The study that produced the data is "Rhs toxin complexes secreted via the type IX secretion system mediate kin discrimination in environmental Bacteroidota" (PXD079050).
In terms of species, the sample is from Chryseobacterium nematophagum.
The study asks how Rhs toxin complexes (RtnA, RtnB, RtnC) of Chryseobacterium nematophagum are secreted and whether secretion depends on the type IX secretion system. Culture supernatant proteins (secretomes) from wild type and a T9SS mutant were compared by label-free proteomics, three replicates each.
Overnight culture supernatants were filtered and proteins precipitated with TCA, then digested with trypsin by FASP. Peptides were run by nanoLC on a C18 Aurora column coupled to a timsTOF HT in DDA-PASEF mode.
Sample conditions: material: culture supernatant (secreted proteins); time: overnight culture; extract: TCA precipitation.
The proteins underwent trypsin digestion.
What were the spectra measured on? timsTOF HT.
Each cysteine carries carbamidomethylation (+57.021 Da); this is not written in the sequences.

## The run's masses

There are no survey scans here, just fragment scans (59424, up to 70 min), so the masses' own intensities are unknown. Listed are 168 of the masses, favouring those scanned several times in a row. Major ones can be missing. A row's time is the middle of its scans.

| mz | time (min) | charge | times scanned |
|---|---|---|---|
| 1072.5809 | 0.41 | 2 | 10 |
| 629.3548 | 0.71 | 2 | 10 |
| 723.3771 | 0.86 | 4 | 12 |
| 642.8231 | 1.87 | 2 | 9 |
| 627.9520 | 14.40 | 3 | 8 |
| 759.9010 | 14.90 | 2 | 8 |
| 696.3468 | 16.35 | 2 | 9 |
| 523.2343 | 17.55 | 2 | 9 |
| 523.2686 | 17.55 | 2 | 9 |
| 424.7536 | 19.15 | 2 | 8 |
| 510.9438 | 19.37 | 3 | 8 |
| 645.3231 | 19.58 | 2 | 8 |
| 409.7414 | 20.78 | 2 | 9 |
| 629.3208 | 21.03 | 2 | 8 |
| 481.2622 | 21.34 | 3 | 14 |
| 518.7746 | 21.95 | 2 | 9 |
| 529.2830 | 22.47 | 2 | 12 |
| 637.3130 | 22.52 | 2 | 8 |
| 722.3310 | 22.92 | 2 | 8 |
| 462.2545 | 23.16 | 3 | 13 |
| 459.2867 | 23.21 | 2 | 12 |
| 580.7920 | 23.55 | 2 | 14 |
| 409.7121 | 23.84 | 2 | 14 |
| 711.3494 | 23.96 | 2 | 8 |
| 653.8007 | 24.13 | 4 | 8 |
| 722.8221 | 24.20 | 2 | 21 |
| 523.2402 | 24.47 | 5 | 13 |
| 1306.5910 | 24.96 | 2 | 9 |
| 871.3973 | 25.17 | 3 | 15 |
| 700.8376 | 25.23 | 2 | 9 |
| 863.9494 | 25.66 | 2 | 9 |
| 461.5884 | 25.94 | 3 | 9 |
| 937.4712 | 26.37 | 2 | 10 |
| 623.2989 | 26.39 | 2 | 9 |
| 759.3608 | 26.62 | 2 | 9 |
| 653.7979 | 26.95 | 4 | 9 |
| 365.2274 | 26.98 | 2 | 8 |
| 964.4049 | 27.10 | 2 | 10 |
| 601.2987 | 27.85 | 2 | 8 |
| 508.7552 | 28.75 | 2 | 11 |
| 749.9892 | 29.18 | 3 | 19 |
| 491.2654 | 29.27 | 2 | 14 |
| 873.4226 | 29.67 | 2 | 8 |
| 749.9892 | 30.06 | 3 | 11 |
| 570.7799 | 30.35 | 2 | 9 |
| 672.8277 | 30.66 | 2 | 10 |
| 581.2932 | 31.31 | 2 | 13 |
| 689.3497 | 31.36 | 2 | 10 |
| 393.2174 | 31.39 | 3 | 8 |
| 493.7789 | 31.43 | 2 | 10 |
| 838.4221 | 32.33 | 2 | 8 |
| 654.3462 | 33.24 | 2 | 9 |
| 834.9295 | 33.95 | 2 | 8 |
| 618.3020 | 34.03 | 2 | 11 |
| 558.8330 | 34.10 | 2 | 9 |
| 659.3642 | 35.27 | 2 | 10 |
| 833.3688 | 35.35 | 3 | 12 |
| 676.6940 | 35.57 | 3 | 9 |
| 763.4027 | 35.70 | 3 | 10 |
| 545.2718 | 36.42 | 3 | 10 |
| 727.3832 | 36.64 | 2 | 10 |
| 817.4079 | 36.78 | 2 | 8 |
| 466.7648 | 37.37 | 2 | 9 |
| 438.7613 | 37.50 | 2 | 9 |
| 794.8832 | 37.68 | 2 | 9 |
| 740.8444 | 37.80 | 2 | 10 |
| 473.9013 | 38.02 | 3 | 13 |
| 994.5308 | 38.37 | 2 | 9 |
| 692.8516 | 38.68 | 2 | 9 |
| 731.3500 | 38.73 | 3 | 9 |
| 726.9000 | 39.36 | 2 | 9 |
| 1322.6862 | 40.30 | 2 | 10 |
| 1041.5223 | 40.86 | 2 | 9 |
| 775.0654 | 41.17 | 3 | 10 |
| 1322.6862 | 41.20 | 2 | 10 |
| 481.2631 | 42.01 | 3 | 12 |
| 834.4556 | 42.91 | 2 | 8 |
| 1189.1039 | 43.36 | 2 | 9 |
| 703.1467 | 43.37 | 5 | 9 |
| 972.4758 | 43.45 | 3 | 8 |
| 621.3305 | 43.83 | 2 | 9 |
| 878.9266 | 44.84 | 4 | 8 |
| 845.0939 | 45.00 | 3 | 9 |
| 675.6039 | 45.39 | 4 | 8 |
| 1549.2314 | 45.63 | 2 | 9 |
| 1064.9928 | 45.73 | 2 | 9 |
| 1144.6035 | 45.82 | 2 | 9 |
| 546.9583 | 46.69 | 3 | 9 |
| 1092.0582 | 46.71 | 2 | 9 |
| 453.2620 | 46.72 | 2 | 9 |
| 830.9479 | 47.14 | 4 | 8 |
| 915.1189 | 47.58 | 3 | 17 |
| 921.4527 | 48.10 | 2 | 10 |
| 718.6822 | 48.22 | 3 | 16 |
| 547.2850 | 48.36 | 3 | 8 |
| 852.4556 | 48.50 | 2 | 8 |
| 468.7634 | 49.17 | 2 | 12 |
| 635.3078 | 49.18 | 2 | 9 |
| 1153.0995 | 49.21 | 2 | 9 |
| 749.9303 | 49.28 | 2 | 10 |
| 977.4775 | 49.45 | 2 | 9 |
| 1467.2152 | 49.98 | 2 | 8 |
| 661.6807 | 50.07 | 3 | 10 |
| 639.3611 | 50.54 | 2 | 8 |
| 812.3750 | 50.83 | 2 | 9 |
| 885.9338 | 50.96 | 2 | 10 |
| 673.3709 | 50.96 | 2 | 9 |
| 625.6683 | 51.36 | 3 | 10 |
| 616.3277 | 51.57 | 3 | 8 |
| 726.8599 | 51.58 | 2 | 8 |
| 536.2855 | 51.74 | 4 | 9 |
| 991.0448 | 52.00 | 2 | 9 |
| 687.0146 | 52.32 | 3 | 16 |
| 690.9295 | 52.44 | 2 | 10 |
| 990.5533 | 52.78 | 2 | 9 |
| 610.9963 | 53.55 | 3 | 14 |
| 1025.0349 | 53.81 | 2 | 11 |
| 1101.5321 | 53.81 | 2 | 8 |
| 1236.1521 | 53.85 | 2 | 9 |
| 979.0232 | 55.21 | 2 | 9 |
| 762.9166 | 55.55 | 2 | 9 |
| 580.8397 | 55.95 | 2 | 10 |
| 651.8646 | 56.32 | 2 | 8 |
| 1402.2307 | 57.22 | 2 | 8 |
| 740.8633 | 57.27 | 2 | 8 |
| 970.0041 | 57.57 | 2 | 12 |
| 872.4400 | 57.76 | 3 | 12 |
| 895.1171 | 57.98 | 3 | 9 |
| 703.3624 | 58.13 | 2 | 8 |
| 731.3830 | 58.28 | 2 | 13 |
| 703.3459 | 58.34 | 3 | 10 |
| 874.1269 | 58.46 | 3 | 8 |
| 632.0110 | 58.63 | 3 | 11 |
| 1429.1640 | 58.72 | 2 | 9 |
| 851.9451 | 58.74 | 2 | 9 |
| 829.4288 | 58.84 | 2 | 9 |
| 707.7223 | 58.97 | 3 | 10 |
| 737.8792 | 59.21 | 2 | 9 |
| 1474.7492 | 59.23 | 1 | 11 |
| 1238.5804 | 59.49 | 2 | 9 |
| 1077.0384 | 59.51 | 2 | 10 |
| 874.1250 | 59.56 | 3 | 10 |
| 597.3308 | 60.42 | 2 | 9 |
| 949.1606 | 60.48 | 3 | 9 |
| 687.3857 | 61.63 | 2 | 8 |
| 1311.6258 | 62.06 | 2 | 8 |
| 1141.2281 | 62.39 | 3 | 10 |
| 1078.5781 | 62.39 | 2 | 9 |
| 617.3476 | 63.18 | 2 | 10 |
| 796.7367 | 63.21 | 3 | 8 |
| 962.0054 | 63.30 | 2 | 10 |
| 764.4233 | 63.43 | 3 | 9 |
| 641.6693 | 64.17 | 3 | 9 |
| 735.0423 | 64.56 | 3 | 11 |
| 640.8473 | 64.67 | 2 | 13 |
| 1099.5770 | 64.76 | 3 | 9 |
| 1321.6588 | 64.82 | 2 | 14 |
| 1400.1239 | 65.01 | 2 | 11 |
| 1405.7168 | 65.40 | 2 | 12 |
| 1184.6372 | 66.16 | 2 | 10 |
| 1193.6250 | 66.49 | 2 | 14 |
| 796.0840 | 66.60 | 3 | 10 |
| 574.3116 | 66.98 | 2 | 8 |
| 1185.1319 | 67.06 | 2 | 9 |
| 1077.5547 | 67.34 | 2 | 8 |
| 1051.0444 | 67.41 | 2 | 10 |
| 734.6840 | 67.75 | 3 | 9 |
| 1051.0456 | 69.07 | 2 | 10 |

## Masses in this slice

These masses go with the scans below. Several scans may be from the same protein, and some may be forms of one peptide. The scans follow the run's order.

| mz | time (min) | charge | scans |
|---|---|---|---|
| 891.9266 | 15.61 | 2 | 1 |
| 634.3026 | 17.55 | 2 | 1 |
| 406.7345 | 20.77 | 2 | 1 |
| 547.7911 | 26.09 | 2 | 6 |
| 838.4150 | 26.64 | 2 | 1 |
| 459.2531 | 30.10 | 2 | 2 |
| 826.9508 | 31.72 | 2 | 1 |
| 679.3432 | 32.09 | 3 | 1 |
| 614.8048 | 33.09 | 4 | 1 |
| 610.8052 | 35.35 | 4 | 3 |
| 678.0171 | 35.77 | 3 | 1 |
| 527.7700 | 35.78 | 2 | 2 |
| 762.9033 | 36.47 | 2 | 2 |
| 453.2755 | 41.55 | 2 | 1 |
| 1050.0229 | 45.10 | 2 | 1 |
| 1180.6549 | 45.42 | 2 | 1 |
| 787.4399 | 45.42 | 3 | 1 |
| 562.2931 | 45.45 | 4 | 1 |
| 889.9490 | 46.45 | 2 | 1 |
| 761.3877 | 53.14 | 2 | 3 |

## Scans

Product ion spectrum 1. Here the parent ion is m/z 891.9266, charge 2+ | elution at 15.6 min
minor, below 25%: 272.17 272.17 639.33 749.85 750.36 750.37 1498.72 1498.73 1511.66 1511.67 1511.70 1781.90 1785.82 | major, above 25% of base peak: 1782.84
Explained peaks: 750.36 [b6-H2O], 272.17 [y2], 1511.67 [b12], 1498.72 [y12], 639.33 [b5], 749.85 [y12++]
Assignment: FHPKEEEEQKNDPR
Match confidence: 60%

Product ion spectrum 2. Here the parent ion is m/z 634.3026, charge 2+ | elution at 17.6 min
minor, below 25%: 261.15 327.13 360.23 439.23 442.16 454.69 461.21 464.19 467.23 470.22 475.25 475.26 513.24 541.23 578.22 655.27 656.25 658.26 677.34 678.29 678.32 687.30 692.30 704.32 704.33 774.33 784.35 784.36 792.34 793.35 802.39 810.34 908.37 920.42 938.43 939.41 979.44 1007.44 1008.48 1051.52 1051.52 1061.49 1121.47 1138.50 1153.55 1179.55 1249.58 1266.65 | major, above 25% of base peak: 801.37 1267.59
Explained peaks: 1267.59 [precursor], 801.37 [y7], 938.43 [y8], 467.23 [b4], 908.37 [b8], 439.23 [a4], 1007.44 [b9], 541.23 [PNDDV internal], 1121.47 [b10], 442.16 [PNDD internal], 475.25 [y4], 655.27 [PNDDVN internal], 793.35 [b7], 704.32 [y6], 687.30 [y6-NH3], 454.69 [b8++], 979.44 [a9], 920.42 [y8-H2O], 678.32 [b6], 360.23 [y3], 261.15 [y2], 1051.52 [y9], 464.19 [HPND internal], 327.13 [PND internal], 784.35 [y7-NH3], 461.21 [y8-NH3++]
Assignment: SEIHPNDDVNK
Match confidence: 99%

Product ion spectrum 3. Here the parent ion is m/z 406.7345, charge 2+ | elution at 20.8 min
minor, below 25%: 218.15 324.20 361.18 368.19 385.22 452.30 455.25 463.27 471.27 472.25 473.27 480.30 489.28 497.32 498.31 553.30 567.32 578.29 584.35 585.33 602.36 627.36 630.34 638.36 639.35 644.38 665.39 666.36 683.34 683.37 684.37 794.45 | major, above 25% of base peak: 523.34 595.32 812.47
Explained peaks: 595.32 [b5], 812.47 [precursor], 638.36 [a6], 666.36 [b6], 480.30 [b4], 489.28 [y4], 602.36 [y5], 472.25 [y4-NH3], 585.33 [y5-NH3], 452.30 [a4], 385.22 [IRD internal], 584.35 [y5-H2O], 471.27 [y4-H2O], 578.29 [b5-NH3], 218.15 [y2], 324.20 [b3], 463.27 [b4-NH3]
Assignment: [-17.0265]-QVIRDAK
Match confidence: 99%

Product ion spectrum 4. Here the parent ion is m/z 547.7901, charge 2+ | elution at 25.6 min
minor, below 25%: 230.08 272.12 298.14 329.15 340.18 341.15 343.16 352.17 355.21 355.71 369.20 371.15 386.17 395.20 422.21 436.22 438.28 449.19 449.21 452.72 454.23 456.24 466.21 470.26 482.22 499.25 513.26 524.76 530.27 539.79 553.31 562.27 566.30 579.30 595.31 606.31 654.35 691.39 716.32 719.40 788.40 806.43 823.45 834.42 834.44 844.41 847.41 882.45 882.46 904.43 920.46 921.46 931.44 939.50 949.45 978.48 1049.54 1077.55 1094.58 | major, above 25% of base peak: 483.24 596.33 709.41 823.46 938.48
Explained peaks: 596.33 [y5], 938.48 [y8], 483.24 [y4], 709.41 [y6], 823.46 [y7], 921.46 [y8-NH3], 369.20 [y3], 806.43 [y7-NH3], 579.30 [y5-NH3], 920.46 [b9], 386.17 [b4], 499.25 [b5], 466.21 [y4-NH3], 352.17 [y3-NH3], 482.22 [b5-NH3], 343.16 [DNL internal], 422.21 [LNHG internal], 230.08 [DN internal], 355.21 [y6++], 595.31 [b6-NH3]
Assignment: GVDNLLNHGR
Match confidence: 99%

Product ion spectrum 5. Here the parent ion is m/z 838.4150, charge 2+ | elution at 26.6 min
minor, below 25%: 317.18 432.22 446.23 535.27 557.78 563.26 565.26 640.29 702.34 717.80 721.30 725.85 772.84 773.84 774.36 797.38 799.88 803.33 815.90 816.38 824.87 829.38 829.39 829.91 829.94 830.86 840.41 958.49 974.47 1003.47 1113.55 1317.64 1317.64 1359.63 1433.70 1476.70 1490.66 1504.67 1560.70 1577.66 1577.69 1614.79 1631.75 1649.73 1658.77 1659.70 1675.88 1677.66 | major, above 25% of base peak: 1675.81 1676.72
Explained peaks: 1675.81 [precursor], 1433.70 [y13], 829.91 [precursor-NH3++], 446.23 [y4], 1003.47 [b9], 958.49 [y9]
Assignment: IEKDTMGEVQVPSDK
Match confidence: 90%

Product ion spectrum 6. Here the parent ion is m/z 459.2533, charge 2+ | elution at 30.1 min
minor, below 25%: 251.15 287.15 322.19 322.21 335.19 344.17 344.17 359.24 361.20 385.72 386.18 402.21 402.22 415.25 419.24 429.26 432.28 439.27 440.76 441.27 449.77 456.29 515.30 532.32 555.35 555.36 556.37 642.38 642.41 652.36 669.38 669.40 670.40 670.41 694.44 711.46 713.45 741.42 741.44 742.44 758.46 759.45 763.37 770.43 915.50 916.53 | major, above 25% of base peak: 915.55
Explained peaks: 419.24 [y3], 669.38 [y5], 532.32 [y4], 770.43 [y6], 385.72 [y6++], 322.19 [y2], 402.21 [y3-NH3], 335.19 [y5++], 652.36 [y5-NH3], 386.18 [b3], 515.30 [y4-NH3]
Assignment: FTHLPFR
Match confidence: 99%

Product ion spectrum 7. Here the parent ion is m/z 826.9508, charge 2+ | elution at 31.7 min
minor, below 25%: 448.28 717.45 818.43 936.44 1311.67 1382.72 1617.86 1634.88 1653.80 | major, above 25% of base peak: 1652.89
Explained peaks: 1652.89 [precursor], 1311.67 [y12], 936.44 [b9], 717.45 [y7], 448.28 [y4], 818.43 [precursor-NH3++], 1382.72 [y13]
Assignment: KAAAYTNTDLGVLSTK
Match confidence: 90%

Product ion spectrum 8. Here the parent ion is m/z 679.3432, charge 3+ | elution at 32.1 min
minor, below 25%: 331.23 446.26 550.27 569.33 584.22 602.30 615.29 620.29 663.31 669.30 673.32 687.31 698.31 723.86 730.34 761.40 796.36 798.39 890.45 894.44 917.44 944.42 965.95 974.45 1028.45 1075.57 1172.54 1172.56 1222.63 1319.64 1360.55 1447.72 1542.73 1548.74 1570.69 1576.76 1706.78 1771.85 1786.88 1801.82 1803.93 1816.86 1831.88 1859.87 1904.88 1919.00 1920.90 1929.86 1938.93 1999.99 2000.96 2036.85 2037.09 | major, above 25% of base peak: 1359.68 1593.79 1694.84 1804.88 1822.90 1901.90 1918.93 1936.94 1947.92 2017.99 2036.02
Explained peaks: 1936.94 [y17], 1694.84 [y15], 2036.02 [precursor], 1822.90 [y16], 1804.88 [y16-H2O], 1593.79 [y14], 1359.68 [y12], 1918.93 [y17-H2O], 723.86 [y13++], 890.45 [y8], 761.40 [y7], 446.26 [y4], 1222.63 [y11], 1075.57 [y10], 331.23 [y3], 1801.82 [b16-NH3], 796.36 [b7-H2O], 687.31 [b12-NH3++], 730.34 [b13-H2O++], 1576.76 [y14-NH3], 944.42 [b8-NH3]
Assignment: VNQTFSHFGKEDSIDLAK
Match confidence: 99%

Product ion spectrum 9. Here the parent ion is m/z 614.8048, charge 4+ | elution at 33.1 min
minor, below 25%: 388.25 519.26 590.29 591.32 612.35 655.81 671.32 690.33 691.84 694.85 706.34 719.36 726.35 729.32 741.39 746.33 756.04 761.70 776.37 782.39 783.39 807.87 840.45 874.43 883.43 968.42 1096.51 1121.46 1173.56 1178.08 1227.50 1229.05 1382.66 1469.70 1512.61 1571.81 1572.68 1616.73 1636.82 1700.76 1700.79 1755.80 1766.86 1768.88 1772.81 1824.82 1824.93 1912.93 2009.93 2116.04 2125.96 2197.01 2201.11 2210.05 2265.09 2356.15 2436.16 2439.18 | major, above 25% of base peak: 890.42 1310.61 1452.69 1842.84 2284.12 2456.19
Explained peaks: 2456.19 [precursor], 1452.69 [y14], 2284.12 [y21], 1310.61 [y12], 1636.82 [y16], 1912.93 [y18], 1173.56 [y11], 690.33 [b19+++], 1469.70 [b14], 612.35 [y6], 1616.73 [b15], 655.81 [y12++], 741.39 [y7], 874.43 [y17-H2O++], 726.35 [b14-H2O++], 2125.96 [b20], 840.45 [y8], 2197.01 [b21], 883.43 [y17++], 388.25 [y4], 1178.08 [y22++], 783.39 [y15++], 519.26 [ENKF internal]
Assignment: TAENKFEALAAHDAM[+15.9949]VESHGALK
Match confidence: 99%

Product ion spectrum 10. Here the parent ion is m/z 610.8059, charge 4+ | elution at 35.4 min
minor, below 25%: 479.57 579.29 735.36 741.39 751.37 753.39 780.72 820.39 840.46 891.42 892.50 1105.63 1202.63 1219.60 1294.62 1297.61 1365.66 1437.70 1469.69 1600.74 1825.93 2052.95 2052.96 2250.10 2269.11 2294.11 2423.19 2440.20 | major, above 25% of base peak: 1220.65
Compared with scan 9, this peptide measures about 16.00 Da lighter. The peaks in common include that scan's b14, y7 and y8. Shifted by that mass: that scan's b15 to 1600.74, y12 to 1294.62.
Explained peaks: 2440.20 [precursor], 1294.62 [y12], 741.39 [y7], 1469.69 [b14], 2250.10 [y21-H2O], 891.42 [b8], 840.46 [y8], 1365.66 [y13], 2052.95 [b19], 735.36 [b14++], 579.29 [y11++], 820.39 [b7], 2294.11 [b22], 1600.74 [b15], 479.57 [y14+++]
Assignment: TAENKFEALAAHDAMVESHGALK
Match confidence: 90%

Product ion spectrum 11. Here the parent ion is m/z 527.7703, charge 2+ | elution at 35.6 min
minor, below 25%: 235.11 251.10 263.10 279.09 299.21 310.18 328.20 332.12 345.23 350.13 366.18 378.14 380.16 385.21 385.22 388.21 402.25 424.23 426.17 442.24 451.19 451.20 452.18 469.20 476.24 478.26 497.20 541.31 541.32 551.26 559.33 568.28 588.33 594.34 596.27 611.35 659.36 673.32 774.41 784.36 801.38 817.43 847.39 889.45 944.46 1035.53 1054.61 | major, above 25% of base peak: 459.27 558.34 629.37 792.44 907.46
Explained peaks: 558.34 [y6], 629.37 [y7], 459.27 [y5], 792.44 [y8], 907.46 [y9], 426.17 [b3], 497.20 [b4], 402.25 [y4], 263.10 [b2], 350.13 [DYA internal], 442.24 [y5-NH3], 235.11 [a2], 596.27 [b5], 568.28 [a5], 385.22 [y4-NH3], 541.31 [y6-NH3], 328.20 [y3-NH3], 345.23 [y3], 388.21 [y8-NH3++]
Assignment: FDYAVGGLGR
Match confidence: 99%
Likely co-fragmented peptide: HLSHLAWHDPLQEAYYK (4+, m/z 527.77): 310.18 [y2], 588.33 [b5], 659.36 [b6], 673.32 [y5], 801.38 [y6]

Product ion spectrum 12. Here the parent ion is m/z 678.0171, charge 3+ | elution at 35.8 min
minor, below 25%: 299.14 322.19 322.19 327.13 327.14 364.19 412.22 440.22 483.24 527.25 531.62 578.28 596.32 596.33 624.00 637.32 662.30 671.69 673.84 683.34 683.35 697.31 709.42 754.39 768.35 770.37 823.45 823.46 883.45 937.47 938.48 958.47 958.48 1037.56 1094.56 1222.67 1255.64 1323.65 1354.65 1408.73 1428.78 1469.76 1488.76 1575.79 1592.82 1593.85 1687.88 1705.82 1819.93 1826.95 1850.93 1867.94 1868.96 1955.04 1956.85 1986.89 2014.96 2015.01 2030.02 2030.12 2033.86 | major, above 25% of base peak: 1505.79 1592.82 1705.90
Against scan 4, the neutral mass is about 937.46 Da heavier. The peaks in common include scan 4's y4, y5, y6, y7 and y8.
Explained peaks: 1505.79 [y14], 1705.90 [y16], 1592.82 [y15], 299.14 [a2], 327.13 [b2], 1868.96 [y17], 1687.88 [y16-H2O], 1408.73 [y13], 1488.76 [y14-NH3], 483.24 [y4], 1094.56 [b10], 1575.79 [y15-NH3], 1222.67 [y11], 596.33 [y5], 938.48 [y8], 440.22 [b3], 527.25 [b4], 823.45 [y7], 709.42 [y6], 364.19 [YLS internal], 1037.56 [y9], 412.22 [a3]
Assignment: YYLSPGEKGVDNLLNHGR
Match confidence: 99%

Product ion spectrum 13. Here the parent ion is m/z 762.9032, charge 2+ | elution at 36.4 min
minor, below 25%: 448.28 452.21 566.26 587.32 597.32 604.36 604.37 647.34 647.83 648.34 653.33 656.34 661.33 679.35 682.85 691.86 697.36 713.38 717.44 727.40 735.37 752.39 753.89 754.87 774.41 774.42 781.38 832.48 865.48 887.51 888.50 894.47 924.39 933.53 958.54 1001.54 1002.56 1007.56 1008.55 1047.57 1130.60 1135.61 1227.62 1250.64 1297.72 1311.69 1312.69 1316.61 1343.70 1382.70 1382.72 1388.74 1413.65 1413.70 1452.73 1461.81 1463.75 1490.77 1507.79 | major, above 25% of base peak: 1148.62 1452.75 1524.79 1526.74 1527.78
Compared with scan 7, the neutral mass is about 128.10 Da lighter. The peaks in common include that scan's y4, y12 and y13.
Explained peaks: 1524.79 [precursor], 1148.62 [y11], 753.89 [precursor-H2O++], 1047.57 [y10], 832.48 [y8], 933.53 [y9], 1382.72 [y13], 1312.69 [y12 isotope], 1311.69 [y12], 604.37 [y6], 656.34 [y12++], 1130.60 [y11-H2O], 647.34 [y12-H2O++], 448.28 [y4], 691.86 [y13++], 647.83 [y12-NH3++]
Assignment: AAAYTNTDLGVLSTK
Match confidence: 99%

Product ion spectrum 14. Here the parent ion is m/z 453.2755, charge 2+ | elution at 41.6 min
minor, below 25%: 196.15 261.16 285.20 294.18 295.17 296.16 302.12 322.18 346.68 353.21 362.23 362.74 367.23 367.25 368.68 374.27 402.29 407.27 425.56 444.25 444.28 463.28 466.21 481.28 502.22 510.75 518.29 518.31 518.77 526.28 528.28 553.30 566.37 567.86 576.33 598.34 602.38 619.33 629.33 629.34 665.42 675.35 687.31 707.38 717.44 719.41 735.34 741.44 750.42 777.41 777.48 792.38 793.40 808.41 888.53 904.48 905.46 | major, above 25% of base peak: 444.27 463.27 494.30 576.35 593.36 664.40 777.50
Explained peaks: 494.30 [y4], 664.40 [y6], 593.36 [y5], 444.27 [precursor-H2O++], 777.50 [y7], 481.28 [b5-H2O], 296.16 [b3-NH3], 294.18 [y2], 576.33 [y5-NH3], 295.17 [b3-H2O], 741.44 [b7-H2O], 407.27 [y3], 261.16 [LF internal]
Assignment: QLAVSLFK
Match confidence: 99%

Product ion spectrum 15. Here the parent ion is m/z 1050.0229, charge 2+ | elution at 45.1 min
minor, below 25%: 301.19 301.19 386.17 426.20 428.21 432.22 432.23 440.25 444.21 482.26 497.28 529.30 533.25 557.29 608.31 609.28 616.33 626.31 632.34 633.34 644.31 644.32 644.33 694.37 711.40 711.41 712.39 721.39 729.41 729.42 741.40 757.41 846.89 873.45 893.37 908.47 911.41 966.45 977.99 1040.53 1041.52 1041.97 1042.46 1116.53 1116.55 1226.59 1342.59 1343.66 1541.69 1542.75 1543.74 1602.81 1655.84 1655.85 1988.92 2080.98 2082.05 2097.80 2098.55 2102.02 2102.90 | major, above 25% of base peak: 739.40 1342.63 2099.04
Explained peaks: 2099.04 [precursor], 1342.63 [y13], 739.40 [b8-H2O], 757.41 [b8], 626.31 [b7-H2O], 873.45 [y9], 444.21 [b5], 557.29 [b6], 644.32 [b7], 729.41 [a8], 1226.59 [b12], 301.19 [y3], 426.20 [b5-H2O], 1655.84 [y16], 1041.52 [precursor-NH3++], 616.33 [a7], 632.34 [y6], 1542.75 [y15], 432.22 [y4], 977.99 [y19++], 1116.53 [y11]
Assignment: SGIGEISIPENEPGSSIMPGK
Match confidence: 99%

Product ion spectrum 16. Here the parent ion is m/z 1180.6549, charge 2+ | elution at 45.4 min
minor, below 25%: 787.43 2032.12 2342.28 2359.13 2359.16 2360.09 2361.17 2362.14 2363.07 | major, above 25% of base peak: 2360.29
Explained peaks: 2360.29 [precursor], 2032.12 [y21], 787.43 [y8]
Assignment: NTLPHLSQLALGGTAVGTGLNTPK
Match confidence: 60%

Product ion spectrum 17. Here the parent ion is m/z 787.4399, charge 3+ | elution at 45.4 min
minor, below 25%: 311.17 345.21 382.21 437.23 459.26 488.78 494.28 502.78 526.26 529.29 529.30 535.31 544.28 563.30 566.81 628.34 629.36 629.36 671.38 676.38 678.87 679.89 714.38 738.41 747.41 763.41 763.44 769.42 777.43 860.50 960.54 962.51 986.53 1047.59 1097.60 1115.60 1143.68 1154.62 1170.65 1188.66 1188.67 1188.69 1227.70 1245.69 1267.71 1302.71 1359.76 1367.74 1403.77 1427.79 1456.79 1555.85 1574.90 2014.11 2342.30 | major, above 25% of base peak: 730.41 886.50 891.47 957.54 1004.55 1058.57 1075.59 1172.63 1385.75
Explained peaks: 1075.59 [b10], 886.50 [y9], 891.47 [b8], 730.41 [y7], 1172.63 [y13], 1058.57 [y11], 957.54 [y10], 1385.75 [b14-H2O], 1004.55 [b9], 1403.77 [b14], 502.78 [b9++], 1188.67 [b11], 1154.62 [y13-H2O], 629.36 [y6], 1456.79 [b15-H2O], 1245.69 [b12], 676.38 [b6], 2014.11 [y21-H2O], 769.42 [y8-H2O], 1115.60 [y12], 311.17 [b3-H2O], 1267.71 [y14-H2O], 1555.85 [b16-H2O], 1170.65 [b11-H2O], 986.53 [b9-H2O], 1302.71 [b13], 1047.59 [a10], 1097.60 [y12-H2O], 763.41 [b7], 437.23 [b8-H2O++], 459.26 [y4], 382.21 [b7++], 678.87 [y15++], 1227.70 [b12-H2O], 345.21 [y3], 529.29 [b10-H2O++], 563.30 [b5]
Assignment: NTLPHLSQLALGGTAVGTGLNTPK
Match confidence: 99%

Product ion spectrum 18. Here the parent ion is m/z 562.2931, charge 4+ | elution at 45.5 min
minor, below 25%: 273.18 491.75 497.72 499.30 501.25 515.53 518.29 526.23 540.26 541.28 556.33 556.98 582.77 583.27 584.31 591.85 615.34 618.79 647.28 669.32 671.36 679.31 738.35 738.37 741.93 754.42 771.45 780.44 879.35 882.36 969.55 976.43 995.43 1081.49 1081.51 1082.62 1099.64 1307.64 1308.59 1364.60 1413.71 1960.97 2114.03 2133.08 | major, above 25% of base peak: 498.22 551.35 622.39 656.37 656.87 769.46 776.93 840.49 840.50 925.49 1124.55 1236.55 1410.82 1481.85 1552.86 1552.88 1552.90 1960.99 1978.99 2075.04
Explained peaks: 622.39 [y5], 769.46 [y6], 1978.99 [y17], 551.35 [y4], 1960.99 [y17-H2O], 925.49 [y16++], 840.50 [y7], 1082.62 [y9], 969.55 [y8], 2133.08 [y19], 1413.71 [b14-CH4SO], 582.77 [b11++], 526.23 [b10++]
Assignment: IGPEGSM[+15.9949]PHEIIEAFAYLKK
Match confidence: 99%

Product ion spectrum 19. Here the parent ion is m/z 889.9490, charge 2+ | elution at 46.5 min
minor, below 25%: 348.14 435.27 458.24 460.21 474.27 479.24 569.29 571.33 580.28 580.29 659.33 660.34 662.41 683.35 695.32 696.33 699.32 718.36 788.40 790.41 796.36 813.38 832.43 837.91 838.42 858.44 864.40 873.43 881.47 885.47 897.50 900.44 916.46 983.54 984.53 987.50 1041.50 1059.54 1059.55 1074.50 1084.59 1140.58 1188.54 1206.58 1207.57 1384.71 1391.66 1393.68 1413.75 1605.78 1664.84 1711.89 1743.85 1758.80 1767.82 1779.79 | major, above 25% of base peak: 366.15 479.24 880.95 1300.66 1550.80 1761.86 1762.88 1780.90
Explained peaks: 1550.80 [y13], 1300.66 [y11], 880.95 [precursor-H2O++], 479.24 [b4], 366.15 [b3], 695.32 [b6], 1664.84 [y14], 1413.75 [y12], 348.14 [b3-H2O], 1084.59 [y9], 796.36 [b7], 662.41 [y5], 983.54 [y8], 580.28 [b5], 435.27 [y3]
Assignment: NNHITDTSFSNLLFR
Match confidence: 99%
Likely co-fragmented peptide: IGTLWM[+15.9949]AAQQWQQAK (2+, m/z 888.45): 474.27 [y4], 571.33 [b5], 916.46 [y7], 987.50 [y8], 1391.66 [y11]

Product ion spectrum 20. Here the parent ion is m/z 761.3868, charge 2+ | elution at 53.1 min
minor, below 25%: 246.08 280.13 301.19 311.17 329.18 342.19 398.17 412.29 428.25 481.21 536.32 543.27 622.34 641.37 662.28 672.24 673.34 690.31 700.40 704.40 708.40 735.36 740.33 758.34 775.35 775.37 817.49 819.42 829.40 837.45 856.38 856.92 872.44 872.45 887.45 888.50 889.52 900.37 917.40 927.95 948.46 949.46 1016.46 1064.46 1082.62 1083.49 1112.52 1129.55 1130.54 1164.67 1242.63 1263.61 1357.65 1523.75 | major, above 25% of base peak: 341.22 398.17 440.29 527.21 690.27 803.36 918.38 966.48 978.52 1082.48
Explained peaks: 1082.48 [y9], 341.22 [b3], 690.27 [PGNEEY internal], 527.21 [PGNEE internal], 440.29 [b4], 398.17 [PGNE internal], 966.48 [b9], 1129.55 [b10], 412.29 [a4], 1242.63 [b11], 280.13 [y2], 311.17 [NVP internal], 949.46 [b9-NH3], 1064.46 [y9-H2O], 837.45 [b8], 1112.52 [b10-NH3], 708.40 [b7], 819.42 [b8-H2O]
Assignment: IINVPGNEEYLNF
Match confidence: 99%

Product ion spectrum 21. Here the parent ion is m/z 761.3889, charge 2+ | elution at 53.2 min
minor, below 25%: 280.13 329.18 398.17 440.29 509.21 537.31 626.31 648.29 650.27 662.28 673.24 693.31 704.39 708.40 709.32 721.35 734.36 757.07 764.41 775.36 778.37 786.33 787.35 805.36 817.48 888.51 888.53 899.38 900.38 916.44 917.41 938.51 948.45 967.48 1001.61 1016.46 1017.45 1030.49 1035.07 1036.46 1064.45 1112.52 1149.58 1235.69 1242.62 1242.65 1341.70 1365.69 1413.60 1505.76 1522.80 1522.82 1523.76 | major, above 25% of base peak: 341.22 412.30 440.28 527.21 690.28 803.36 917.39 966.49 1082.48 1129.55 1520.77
The same precursor as scan 20 and at about the same time. The peaks in common include that scan's b3, b4, b7, b9, b10, b11, y2 and y9.
Explained peaks: 1082.48 [y9], 341.22 [b3], 527.21 [PGNEE internal], 690.28 [PGNEEY internal], 966.49 [b9], 1129.55 [b10], 440.28 [b4], 412.30 [a4], 398.17 [PGNE internal], 1112.52 [b10-NH3], 708.40 [b7], 280.13 [y2], 1242.65 [b11]
Assignment: IINVPGNEEYLNF
Match confidence: 99%

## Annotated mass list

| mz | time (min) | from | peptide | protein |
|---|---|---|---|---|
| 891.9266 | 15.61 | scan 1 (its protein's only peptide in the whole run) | FHPKEEEEQKNDPR (uncertain) | DUF177 domain-containing protein (A0A3M7TKG2), if the peptide is right (rests on one peptide) |
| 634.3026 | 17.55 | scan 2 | SEIHPNDDVNK | fumC |
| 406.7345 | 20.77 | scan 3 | [-17.0265]-QVIRDAK | Porin family protein (A0A3M7TJD5) |
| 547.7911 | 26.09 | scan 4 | GVDNLLNHGR | Porin family protein (A0A3M7TJD5) |
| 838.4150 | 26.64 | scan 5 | IEKDTMGEVQVPSDK | fumC |
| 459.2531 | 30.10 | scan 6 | FTHLPFR | fumC |
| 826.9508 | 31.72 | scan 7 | KAAAYTNTDLGVLSTK | fumC |
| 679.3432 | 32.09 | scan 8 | VNQTFSHFGKEDSIDLAK | Aminodeoxychorismate lyase (A0A3M7TC48) |
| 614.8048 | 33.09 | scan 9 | TAENKFEALAAHDAM[+15.9949]VESHGALK | fumC |
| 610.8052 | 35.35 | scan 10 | TAENKFEALAAHDAMVESHGALK | fumC |
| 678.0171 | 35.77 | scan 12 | YYLSPGEKGVDNLLNHGR | Porin family protein (A0A3M7TJD5) |
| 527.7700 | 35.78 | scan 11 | FDYAVGGLGR | Porin family protein (A0A3M7TJD5) |
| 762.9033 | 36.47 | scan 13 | AAAYTNTDLGVLSTK | fumC |
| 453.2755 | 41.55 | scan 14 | QLAVSLFK | fumC |
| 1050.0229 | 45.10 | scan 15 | SGIGEISIPENEPGSSIMPGK | fumC |
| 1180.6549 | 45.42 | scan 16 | NTLPHLSQLALGGTAVGTGLNTPK (uncertain) | fumC, if the peptide is right |
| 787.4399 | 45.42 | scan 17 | NTLPHLSQLALGGTAVGTGLNTPK | fumC |
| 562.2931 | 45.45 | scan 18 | IGPEGSM[+15.9949]PHEIIEAFAYLKK | fumC |
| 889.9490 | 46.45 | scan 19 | NNHITDTSFSNLLFR | Aminodeoxychorismate lyase (A0A3M7TC48) |
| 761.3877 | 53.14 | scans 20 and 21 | IINVPGNEEYLNF | Aminodeoxychorismate lyase (A0A3M7TC48) |

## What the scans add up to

- Scans 2, 5, 6, 7, 9, 10, 13, 14, 15, 17 and 18: 10 peptides of Fumarate hydratase class II (fumC, A0A3M7LEN2). These scans cover residues 5-19, 34-68, 126-136, 217-240, 253-290 and 304-324 of its 464 residues. Scan 16 may belong here too.
- Scans 3, 4, 11 and 12: 4 peptides of Porin family protein (D1631_16400, A0A3M7TJD5). These scans cover residues 84-111 and 190-196 of its 196 residues.
- Scans 8, 19, 20 and 21: 3 peptides of Aminodeoxychorismate lyase (D1631_03875, A0A3M7TC48). These scans cover residues 25-42, 119-133 and 196-208 of its 208 residues.